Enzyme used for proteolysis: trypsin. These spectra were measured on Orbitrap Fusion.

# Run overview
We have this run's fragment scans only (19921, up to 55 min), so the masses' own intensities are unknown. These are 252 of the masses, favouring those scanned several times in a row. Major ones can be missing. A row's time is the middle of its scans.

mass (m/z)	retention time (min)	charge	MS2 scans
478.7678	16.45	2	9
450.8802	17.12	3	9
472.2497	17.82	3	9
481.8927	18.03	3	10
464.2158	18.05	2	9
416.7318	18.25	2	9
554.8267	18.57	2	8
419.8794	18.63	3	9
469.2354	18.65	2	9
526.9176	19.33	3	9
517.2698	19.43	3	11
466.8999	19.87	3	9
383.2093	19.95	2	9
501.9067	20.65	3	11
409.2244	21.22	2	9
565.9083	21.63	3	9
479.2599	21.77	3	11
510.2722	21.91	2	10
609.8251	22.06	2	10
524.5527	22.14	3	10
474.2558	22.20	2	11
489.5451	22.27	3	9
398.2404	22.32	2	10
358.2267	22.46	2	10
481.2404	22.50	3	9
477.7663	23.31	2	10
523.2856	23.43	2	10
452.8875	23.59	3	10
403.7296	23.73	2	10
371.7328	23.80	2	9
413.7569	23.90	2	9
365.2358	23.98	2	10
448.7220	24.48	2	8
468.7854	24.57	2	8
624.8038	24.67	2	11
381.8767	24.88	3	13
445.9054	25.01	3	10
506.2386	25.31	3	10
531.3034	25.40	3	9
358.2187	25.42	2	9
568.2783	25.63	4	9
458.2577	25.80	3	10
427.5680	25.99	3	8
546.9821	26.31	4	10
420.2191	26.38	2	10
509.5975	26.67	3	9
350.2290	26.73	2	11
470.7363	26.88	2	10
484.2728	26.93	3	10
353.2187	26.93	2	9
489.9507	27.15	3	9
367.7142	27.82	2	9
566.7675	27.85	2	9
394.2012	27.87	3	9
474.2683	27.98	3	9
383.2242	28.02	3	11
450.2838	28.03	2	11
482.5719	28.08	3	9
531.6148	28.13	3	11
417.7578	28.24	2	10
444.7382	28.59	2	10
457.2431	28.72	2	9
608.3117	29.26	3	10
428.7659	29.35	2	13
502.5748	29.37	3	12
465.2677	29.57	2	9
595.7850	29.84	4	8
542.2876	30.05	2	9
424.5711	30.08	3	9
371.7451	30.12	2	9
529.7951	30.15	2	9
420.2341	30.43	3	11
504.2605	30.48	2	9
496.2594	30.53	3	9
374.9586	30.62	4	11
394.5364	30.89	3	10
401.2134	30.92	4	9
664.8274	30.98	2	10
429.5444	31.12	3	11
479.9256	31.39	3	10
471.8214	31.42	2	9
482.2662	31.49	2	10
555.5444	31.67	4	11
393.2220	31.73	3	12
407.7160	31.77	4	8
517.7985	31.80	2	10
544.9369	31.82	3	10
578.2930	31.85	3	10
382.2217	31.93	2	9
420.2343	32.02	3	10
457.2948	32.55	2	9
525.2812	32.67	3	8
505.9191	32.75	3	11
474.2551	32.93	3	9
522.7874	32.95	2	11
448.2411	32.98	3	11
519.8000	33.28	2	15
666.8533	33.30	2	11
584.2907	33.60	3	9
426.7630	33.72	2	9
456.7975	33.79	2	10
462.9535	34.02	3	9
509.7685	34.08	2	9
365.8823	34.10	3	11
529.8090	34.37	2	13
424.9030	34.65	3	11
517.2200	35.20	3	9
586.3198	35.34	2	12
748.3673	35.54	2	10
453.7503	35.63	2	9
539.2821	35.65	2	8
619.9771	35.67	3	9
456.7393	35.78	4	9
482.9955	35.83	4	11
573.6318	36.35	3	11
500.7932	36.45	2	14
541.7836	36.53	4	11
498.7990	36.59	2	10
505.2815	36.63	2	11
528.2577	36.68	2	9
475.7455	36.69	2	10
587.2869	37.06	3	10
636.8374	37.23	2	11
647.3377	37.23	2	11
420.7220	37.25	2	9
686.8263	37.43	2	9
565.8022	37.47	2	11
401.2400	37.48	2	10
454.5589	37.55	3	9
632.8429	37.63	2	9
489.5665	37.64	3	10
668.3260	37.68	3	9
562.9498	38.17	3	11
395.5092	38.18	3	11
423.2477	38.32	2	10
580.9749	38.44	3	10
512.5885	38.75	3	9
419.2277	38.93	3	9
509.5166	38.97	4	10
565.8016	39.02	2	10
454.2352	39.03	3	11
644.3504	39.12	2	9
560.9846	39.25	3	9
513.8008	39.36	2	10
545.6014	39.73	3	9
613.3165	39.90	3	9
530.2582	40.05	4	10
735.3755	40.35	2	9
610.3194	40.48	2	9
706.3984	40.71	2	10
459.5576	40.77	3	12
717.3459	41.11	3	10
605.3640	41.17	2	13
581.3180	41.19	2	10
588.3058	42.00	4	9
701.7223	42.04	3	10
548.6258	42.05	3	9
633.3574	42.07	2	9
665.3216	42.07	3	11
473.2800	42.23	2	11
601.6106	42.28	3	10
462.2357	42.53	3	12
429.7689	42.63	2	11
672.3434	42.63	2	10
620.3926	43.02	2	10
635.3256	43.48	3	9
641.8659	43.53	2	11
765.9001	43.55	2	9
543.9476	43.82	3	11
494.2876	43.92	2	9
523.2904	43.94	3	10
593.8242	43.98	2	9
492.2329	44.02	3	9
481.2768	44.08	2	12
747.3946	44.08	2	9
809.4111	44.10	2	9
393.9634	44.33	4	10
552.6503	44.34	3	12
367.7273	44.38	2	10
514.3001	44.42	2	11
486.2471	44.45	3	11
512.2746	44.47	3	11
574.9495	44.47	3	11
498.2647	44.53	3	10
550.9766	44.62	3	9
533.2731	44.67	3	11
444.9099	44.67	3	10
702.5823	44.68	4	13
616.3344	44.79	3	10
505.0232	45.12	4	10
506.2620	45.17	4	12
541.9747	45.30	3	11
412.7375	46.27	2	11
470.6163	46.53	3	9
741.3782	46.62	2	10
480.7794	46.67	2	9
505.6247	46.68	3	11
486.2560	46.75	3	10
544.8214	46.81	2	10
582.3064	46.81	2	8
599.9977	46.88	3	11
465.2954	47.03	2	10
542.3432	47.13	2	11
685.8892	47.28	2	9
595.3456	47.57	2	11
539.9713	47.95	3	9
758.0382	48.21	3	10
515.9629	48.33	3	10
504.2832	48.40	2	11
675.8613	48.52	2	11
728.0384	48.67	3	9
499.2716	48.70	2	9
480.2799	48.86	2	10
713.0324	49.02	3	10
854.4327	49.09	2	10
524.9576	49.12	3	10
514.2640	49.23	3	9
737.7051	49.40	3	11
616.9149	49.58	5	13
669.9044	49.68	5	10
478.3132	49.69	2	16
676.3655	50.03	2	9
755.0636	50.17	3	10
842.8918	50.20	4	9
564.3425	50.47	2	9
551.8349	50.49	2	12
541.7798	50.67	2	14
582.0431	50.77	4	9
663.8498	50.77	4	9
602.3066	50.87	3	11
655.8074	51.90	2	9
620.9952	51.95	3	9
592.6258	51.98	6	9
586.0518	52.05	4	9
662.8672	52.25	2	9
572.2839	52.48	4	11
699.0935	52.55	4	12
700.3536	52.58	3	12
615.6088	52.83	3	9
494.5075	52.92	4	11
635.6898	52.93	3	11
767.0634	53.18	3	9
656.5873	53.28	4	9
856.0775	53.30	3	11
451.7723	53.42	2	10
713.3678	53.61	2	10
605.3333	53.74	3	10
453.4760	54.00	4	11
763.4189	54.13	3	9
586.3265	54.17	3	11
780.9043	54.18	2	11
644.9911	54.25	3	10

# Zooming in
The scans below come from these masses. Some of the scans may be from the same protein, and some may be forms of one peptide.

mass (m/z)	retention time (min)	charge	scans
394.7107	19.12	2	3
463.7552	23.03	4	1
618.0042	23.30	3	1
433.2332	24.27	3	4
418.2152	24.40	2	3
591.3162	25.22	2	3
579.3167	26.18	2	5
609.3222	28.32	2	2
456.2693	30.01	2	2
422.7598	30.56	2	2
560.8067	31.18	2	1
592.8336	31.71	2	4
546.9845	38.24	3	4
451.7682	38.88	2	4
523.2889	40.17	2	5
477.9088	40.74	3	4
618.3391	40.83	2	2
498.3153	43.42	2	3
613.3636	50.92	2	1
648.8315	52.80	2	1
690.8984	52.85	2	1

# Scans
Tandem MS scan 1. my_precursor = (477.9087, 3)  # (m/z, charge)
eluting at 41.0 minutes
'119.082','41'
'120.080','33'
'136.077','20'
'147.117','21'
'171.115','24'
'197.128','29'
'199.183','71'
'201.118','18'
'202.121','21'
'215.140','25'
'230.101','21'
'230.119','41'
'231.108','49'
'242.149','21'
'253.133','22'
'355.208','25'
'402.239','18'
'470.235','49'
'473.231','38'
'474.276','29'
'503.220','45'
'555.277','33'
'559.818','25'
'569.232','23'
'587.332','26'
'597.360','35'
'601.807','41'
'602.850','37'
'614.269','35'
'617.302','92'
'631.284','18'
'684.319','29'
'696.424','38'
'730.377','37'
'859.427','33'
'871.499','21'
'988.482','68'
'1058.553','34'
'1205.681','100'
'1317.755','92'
Peak identities: y3 +HAK at 355.21; y4 +D at 470.24; y5 +F at 617.30; y6 +I at 730.38; y7 +E at 859.43; y8 +E at 988.48; y10++ +LT at 601.81; b5-H2O at 555.28; b6-H2O at 684.32; a2 at 202.12; Imm-F at 120.08
Peptide matches:
1. TQLTEEIFDHAK: secure

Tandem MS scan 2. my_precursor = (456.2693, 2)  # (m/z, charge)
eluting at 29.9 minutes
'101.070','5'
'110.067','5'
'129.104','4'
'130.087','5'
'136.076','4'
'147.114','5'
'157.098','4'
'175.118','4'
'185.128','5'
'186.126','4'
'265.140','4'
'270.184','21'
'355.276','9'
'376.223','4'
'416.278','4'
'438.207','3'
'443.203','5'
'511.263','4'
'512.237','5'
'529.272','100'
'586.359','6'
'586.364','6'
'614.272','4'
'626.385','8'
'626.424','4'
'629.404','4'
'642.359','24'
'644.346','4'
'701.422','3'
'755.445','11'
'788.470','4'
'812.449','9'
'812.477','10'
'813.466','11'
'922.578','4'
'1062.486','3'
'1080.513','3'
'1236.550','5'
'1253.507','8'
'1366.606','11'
Peak identities: y1 +R at 175.12; y4 +PQE at 529.27; y4++ at 265.14; y5 +L at 642.36; y6 +L at 755.45; y7 +G at 812.45; b2 +VG at 157.10; b3 +L at 270.18; y4-H2O at 511.26; y4-NH3 at 512.24; a2 at 129.10; Imm-Q at 101.07
Peptide matches:
1. VGLLPQER: secure

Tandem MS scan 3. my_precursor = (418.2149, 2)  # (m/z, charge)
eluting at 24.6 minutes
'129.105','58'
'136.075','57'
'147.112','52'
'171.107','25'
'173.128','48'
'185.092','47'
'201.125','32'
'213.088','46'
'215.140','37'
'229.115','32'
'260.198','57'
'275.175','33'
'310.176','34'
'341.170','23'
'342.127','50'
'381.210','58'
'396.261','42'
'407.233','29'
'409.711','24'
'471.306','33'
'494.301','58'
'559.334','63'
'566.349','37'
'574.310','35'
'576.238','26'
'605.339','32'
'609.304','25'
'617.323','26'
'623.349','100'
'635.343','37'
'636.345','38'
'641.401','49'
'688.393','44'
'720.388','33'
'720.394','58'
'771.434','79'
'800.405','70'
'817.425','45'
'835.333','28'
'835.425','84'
Peak identities: y1 +K at 147.11; y2 +Y at 310.18; y3 +A at 381.21; y4 +L at 494.30; y5 +E at 623.35; y6 +P at 720.39; b2 +DP at 213.09; b3 +E at 342.13; y5-H2O at 605.34; a2 at 185.09; p at 835.43; Imm-Y at 136.08
Peptide matches:
1. DPELAYK: secure

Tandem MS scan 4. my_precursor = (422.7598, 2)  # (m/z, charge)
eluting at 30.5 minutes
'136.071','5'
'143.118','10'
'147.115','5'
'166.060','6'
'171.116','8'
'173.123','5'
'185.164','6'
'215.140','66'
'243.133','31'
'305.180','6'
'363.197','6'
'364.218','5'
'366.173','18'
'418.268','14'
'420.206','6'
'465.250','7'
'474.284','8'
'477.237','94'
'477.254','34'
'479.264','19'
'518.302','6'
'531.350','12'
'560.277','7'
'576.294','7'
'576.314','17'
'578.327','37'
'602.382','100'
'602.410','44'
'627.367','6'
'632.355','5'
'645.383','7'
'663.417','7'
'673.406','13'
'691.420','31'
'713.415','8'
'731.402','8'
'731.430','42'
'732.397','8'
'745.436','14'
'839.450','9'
Peak identities: y1 +K at 147.12; y3 +SA at 305.18; y4 +L at 418.27; y5 +L at 531.35; y6 +A at 602.38; y7 +E at 731.43; b2 +LE at 243.13; b6 at 627.37; y7-H2O at 713.42; a2 at 215.14
Peptide matches:
1. LEALLSAK: secure

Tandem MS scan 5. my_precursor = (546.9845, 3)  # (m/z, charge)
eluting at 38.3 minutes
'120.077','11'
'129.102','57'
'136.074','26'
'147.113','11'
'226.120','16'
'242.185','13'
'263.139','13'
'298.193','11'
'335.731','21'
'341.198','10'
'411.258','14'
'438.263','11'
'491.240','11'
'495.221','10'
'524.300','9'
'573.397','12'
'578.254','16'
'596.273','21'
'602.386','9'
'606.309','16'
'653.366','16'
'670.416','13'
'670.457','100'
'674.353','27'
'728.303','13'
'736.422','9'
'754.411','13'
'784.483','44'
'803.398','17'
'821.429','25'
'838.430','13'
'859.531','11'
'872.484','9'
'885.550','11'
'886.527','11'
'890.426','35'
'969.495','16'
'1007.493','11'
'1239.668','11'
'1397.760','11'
Peak identities: y1 +K at 147.11; y5 at 573.40; y6 +P at 670.46; y6++ at 335.73; y7 +N at 784.48; y8 +T at 885.55; y13 at 1397.76; b2 +LK at 242.19; b6 at 653.37; b7 +T at 754.41; b9 +TN at 969.50; y1-H2O at 129.10; b8-NH3 at 838.43; PSLL internal at 411.26
Peptide matches:
1. LKPQDATTNPSLLLK: secure

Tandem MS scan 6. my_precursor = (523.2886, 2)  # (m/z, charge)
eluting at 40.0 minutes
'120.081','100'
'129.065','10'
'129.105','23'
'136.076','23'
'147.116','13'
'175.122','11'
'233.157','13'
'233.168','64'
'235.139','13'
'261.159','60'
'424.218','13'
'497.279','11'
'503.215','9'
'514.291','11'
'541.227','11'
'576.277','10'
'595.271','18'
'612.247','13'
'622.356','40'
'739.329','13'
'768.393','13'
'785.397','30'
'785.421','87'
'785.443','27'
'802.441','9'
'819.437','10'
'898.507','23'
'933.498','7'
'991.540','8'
Peak identities: y5 at 622.36; y7 +LY at 898.51; b2 +FL at 261.16; b3 +Y at 424.22; b6 +VYV at 785.42; y6-NH3 at 768.39; a2 at 233.17; p-H2O++ at 514.29; Imm-F at 120.08; Imm-Y at 136.08
Peptide matches:
1. FLYVYVNK: probable

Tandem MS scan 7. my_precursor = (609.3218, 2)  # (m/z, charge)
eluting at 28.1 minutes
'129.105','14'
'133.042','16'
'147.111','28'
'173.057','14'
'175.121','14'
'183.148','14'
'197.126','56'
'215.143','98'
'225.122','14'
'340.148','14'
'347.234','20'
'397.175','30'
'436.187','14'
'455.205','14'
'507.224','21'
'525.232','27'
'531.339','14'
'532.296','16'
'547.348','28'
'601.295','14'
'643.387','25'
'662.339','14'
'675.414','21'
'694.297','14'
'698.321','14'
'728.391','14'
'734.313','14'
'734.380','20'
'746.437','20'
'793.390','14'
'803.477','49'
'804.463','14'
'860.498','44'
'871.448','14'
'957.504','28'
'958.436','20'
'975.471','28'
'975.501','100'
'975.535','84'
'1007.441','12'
Peak identities: y1 +K at 147.11; y3 +SL at 347.23; y5 +TV at 547.35; y6 +Q at 675.41; y7 +A at 746.44; y8 +G at 803.48; y9 +G at 860.50; y10 +D at 975.50; b10 at 958.44; y1-H2O at 129.11; y10-H2O at 957.50; b2-H2O at 225.12; b3-H2O at 340.15; b4-H2O at 397.18; b6-H2O at 525.23; a2 at 215.14; DG internal at 173.06
Peptide matches:
1. EIDGGAQTVSLK: secure

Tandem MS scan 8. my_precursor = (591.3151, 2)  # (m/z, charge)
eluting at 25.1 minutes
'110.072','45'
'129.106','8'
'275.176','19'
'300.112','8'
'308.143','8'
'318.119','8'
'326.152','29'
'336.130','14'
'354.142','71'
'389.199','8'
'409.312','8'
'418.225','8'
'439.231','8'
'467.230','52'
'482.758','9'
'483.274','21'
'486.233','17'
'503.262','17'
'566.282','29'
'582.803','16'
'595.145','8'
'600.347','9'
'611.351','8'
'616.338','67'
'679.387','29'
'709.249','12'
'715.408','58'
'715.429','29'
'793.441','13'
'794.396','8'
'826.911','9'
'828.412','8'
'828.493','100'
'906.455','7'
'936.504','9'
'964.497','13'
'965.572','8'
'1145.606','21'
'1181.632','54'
Peak identities: none
Peptide matches: not identified

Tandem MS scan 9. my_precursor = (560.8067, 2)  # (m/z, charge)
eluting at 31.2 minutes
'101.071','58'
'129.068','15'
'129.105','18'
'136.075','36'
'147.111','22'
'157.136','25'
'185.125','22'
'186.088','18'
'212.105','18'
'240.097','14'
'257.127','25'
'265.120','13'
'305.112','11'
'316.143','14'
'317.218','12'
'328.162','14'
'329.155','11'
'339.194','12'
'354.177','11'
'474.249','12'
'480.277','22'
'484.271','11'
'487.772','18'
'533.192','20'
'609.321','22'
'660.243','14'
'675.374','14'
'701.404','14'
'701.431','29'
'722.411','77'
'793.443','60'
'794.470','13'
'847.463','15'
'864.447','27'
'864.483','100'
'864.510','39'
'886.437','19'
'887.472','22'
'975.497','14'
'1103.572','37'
Peak identities: y1 +K at 147.11; y3 +GL at 317.22; y4 +Y at 480.28; y5 +E at 609.32; y6 +L at 722.41; y7 +A at 793.44; y8 +A at 864.48; b2 +AG at 129.07; b3 +Q at 257.13; b4 +A at 328.16; y8-NH3 at 847.46; y9-NH3 at 975.50; y9-H2O++ at 487.77; b3-NH3 at 240.10; a2 at 101.07; GQ internal at 186.09; Imm-Y at 136.08
Peptide matches:
1. AGQAALEYGLK: probable

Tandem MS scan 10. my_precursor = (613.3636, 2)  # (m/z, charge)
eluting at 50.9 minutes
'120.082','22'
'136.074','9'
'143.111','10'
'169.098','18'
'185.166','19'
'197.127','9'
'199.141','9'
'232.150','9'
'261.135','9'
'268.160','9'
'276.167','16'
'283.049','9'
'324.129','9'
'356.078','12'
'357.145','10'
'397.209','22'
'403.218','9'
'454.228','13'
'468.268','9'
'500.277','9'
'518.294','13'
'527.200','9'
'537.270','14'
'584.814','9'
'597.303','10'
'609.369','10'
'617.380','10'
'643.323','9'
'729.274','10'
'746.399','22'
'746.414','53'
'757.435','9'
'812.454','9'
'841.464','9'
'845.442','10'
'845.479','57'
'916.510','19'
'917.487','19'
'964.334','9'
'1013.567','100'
Peak identities: y2 +TR at 276.17; y4 +LE at 518.29; y6 +EV at 746.40; y7 +V at 845.48; y8 +A at 916.51; y9 +P at 1013.57; b6 at 609.37; y4-H2O at 500.28; a2 at 185.17; PA internal at 169.10; PAVE internal at 397.21
Peptide matches:
1. VLPAVEVLETR: secure

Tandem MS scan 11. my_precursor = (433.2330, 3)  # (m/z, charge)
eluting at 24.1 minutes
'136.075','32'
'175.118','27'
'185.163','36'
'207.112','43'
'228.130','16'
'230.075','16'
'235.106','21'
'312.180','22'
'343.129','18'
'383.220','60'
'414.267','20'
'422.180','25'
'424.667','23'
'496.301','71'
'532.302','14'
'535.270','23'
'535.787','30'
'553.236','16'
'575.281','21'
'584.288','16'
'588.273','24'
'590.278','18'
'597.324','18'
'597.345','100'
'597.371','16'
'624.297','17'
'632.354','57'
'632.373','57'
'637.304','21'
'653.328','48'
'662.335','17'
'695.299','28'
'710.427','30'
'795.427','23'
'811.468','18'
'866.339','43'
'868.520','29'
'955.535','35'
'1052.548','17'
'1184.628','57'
Peak identities: y1 +R at 175.12; y2 +H at 312.18; y3 +A at 383.22; y4 +L at 496.30; y5 +T at 597.35; y6 +I at 710.43; y7 +T at 811.47; y9 +SG at 955.54; y10++ +D at 535.79; b2 +IN at 228.13; b6 at 588.27; y10-H2O at 1052.55; y11-NH3++ at 584.29
Peptide matches:
1. INDSGTITLAHR: secure

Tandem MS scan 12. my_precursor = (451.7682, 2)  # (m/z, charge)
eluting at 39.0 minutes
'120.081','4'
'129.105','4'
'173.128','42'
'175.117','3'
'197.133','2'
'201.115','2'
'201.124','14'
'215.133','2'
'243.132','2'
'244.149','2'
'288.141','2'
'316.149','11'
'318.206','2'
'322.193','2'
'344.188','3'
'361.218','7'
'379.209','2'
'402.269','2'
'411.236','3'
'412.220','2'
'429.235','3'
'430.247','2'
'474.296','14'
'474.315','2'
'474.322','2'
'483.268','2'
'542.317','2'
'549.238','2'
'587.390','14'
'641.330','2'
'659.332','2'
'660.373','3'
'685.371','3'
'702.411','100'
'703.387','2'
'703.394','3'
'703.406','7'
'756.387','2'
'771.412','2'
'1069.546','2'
Peak identities: y1 +R at 175.12; y3 +VS at 361.22; y4 +L at 474.30; y5 +L at 587.39; y6 +D at 702.41; b2 +SI at 201.12; b3 +D at 316.15; b4 +L at 429.24; b5 +L at 542.32; y3-NH3 at 344.19; a2 at 173.13
Peptide matches:
1. SIDLLVSR: secure

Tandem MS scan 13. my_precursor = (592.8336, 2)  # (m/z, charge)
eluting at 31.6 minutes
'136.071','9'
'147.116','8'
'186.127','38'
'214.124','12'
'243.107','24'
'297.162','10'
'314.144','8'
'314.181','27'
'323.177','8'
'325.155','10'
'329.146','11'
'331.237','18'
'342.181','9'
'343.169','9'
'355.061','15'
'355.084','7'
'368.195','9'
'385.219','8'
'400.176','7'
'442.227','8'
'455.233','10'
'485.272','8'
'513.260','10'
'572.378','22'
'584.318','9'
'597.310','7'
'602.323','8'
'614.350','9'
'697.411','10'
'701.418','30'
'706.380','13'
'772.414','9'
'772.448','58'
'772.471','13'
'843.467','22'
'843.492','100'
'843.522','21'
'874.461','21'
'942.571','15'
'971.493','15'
Peak identities: y3 +ALK at 331.24; y6 +GAI at 572.38; y7 +E at 701.42; y8 +A at 772.45; y9 +A at 843.49; y10 +V at 942.57; b3 +AGN at 243.11; b4 +V at 342.18; b4-NH3 at 325.16; a4 at 314.18; p-NH3++ at 584.32; AAEG internal at 329.15
Peptide matches:
1. AGNVAAEGAIALK: secure

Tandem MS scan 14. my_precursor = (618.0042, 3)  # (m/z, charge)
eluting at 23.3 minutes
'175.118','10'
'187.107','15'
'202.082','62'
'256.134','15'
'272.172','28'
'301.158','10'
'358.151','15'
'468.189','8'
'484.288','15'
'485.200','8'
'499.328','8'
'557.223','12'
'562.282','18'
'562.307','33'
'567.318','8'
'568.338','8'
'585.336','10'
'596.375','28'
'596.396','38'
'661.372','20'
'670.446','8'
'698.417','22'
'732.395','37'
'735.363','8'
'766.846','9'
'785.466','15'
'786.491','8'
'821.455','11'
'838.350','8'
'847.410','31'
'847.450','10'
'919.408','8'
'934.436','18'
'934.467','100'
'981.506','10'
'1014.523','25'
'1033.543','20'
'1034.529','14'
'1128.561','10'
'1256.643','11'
Peak identities: y1 +R at 175.12; y2 +P at 272.17; y4 +VK at 499.33; y5 +P at 596.40; b4 at 484.29; b5 +T at 585.34; b6 +I at 698.42; b7 +S at 785.47; b9 +ND at 1014.52; b10 +N at 1128.56; b11 +Q at 1256.64; y7-NH3 at 821.46; b5-H2O at 567.32
Peptide matches:
1. RVEVTISNDNQPVKPR: secure

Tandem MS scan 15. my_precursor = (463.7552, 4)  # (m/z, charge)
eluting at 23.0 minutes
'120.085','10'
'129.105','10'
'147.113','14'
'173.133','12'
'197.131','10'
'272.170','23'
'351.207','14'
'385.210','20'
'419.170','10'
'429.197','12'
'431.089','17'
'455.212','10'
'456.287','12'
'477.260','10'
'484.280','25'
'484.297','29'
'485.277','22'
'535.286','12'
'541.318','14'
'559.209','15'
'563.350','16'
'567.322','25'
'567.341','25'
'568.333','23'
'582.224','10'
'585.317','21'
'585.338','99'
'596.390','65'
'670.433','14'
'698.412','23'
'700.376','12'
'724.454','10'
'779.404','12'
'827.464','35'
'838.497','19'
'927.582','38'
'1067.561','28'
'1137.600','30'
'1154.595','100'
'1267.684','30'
Same neutral mass as scan 14, at another charge and at about the same time. The peaks in common include scan 14's b4, b5, b6, y2 and y5.
Peak identities: y2 +PR at 272.17; y5 +PVK at 596.39; y6 +Q at 724.45; y7 +N at 838.50; y8++ +D at 477.26; y9 +N at 1067.56; y10 +S at 1154.60; y11 +I at 1267.68; b4 at 484.28; b5 +T at 585.34; b6 +I at 698.41; b5-H2O at 567.32; PV internal at 197.13
Peptide matches:
1. RVEVTISNDNQPVKPR: secure

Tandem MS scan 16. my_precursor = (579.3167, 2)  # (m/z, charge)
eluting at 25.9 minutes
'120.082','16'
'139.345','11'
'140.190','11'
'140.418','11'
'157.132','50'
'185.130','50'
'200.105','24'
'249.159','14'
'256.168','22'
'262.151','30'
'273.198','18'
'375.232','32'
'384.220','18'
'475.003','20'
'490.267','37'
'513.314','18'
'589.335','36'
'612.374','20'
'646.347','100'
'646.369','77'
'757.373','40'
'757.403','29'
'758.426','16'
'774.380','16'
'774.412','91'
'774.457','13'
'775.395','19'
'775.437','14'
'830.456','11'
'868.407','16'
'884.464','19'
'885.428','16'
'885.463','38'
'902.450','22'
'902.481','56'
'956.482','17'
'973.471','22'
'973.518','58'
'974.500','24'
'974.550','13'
Peak identities: y2 +SR at 262.15; y3 +I at 375.23; y4 +D at 490.27; y5 +V at 589.34; y6 +G at 646.35; y7 +Q at 774.41; y8 +Q at 902.48; y9 +A at 973.52; b2 +AL at 185.13; b3 +A at 256.17; b4 +Q at 384.22; y7-NH3 at 757.37; y8-H2O at 884.46; y8-NH3 at 885.43; y9-NH3 at 956.48; a2 at 157.13; AQ internal at 200.11
Peptide matches:
1. ALAQQGVDISR: secure

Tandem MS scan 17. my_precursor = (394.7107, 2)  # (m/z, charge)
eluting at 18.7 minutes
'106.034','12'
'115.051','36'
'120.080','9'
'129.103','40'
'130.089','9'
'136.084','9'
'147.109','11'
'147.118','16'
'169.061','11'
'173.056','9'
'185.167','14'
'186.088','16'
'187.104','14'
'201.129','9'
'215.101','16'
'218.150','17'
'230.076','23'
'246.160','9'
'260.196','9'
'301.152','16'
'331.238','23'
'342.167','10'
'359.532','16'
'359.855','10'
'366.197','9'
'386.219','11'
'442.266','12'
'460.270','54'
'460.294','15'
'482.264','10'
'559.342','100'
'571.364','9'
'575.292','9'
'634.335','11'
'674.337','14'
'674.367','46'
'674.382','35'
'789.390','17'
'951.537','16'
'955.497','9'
Peak identities: y2 +AK at 218.15; y3 +L at 331.24; y4 +E at 460.27; y5 +V at 559.34; y6 +N(deam) at 674.37; y7++ +G at 366.20; b2 +GG at 115.05; b3 +N(deam) at 230.08; y1-H2O at 129.10; y4-H2O at 442.27; GN(deam) internal at 173.06; N(deam)V internal at 215.10
Peptide matches:
1. GGN(deam)VELAK: secure

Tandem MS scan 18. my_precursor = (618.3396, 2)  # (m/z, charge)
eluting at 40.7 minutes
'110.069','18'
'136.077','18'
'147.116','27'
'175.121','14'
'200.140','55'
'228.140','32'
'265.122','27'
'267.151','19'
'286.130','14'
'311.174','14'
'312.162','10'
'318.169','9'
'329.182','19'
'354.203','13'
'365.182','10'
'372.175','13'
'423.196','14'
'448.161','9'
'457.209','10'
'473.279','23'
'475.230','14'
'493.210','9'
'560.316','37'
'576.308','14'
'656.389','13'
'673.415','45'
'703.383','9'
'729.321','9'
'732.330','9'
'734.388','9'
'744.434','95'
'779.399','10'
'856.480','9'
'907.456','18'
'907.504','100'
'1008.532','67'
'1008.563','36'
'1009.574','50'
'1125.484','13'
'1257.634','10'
Peak identities: y1 +R at 175.12; y4 +GQL at 473.28; y5 +S at 560.32; y7 +AL at 744.43; y8 +Y at 907.50; y9 +T at 1008.53; b3 +NLT at 329.18; b3-H2O at 311.17; a2 at 200.14; Imm-Y at 136.08
Peptide matches:
1. NLTYALSGQLR: secure

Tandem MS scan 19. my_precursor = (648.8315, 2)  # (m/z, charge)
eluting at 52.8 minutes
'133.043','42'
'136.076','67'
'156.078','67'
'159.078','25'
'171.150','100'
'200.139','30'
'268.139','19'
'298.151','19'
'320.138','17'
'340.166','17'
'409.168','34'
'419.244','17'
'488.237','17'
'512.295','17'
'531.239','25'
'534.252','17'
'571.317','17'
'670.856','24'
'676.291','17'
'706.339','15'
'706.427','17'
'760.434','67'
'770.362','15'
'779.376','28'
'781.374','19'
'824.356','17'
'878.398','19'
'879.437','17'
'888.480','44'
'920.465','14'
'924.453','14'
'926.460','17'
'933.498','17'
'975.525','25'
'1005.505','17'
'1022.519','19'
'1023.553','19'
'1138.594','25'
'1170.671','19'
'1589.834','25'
Peak identities: y3 +FPR at 419.24; y6 +ILD at 760.43; y7 +Q at 888.48; y8 +S at 975.53; y9 +Y at 1138.59; b2 +SA at 159.08; b4 +YS at 409.17; Imm-Y at 136.08
Peptide matches:
1. SAYSQILDFPR: secure

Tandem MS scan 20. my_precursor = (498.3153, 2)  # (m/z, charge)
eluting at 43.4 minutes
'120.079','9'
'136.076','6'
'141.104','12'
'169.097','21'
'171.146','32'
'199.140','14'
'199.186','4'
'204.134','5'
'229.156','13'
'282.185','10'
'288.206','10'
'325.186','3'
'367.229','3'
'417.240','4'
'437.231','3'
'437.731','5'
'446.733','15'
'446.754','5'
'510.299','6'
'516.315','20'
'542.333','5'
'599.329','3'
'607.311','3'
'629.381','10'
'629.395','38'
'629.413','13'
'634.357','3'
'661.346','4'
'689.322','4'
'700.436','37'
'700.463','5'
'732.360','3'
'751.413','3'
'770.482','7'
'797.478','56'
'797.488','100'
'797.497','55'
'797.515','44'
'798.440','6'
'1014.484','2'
Peak identities: y2 +LR at 288.21; y3 +E at 417.24; y4 +V at 516.32; y5 +L at 629.40; y6 +A at 700.44; y7 +P at 797.49; b4 at 367.23; a2 at 171.15; PA internal at 169.10
Peptide matches:
1. VVPALVELR: secure

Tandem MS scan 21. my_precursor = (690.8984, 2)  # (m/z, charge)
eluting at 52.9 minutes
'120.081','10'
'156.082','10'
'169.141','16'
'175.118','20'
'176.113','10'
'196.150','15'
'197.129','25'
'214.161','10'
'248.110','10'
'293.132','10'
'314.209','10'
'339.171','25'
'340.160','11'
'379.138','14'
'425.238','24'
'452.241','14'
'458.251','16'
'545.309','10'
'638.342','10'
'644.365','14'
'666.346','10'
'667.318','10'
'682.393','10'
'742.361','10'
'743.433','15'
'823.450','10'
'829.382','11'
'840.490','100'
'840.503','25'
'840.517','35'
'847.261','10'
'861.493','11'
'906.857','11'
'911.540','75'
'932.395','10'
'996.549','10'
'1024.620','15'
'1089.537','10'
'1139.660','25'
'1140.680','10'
Peak identities: y1 +R at 175.12; y5 at 545.31; y6 +V at 644.37; y7 +V at 743.43; y8 +P at 840.49; y9 +A at 911.54; y10 +I at 1024.62; y11 +D at 1139.66; b6 at 638.34; b3-H2O at 339.17; p-NH3++ at 682.39; PV internal at 197.13
Peptide matches:
1. QLDIAPVVAEAVR: secure

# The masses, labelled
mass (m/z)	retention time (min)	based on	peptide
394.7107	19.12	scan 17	GGN(deam)VELAK
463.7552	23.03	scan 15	RVEVTISNDNQPVKPR
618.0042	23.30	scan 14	RVEVTISNDNQPVKPR
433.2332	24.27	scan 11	INDSGTITLAHR
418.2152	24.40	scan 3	DPELAYK
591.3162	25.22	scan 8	unknown
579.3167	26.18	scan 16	ALAQQGVDISR
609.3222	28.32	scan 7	EIDGGAQTVSLK
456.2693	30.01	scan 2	VGLLPQER
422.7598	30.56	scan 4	LEALLSAK
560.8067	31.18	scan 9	AGQAALEYGLK
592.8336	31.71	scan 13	AGNVAAEGAIALK
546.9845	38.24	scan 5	LKPQDATTNPSLLLK
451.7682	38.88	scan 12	SIDLLVSR
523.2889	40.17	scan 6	FLYVYVNK
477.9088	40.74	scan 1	TQLTEEIFDHAK
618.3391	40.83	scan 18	NLTYALSGQLR
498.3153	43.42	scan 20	VVPALVELR
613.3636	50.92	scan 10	VLPAVEVLETR
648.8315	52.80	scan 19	SAYSQILDFPR
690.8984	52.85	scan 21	QLDIAPVVAEAVR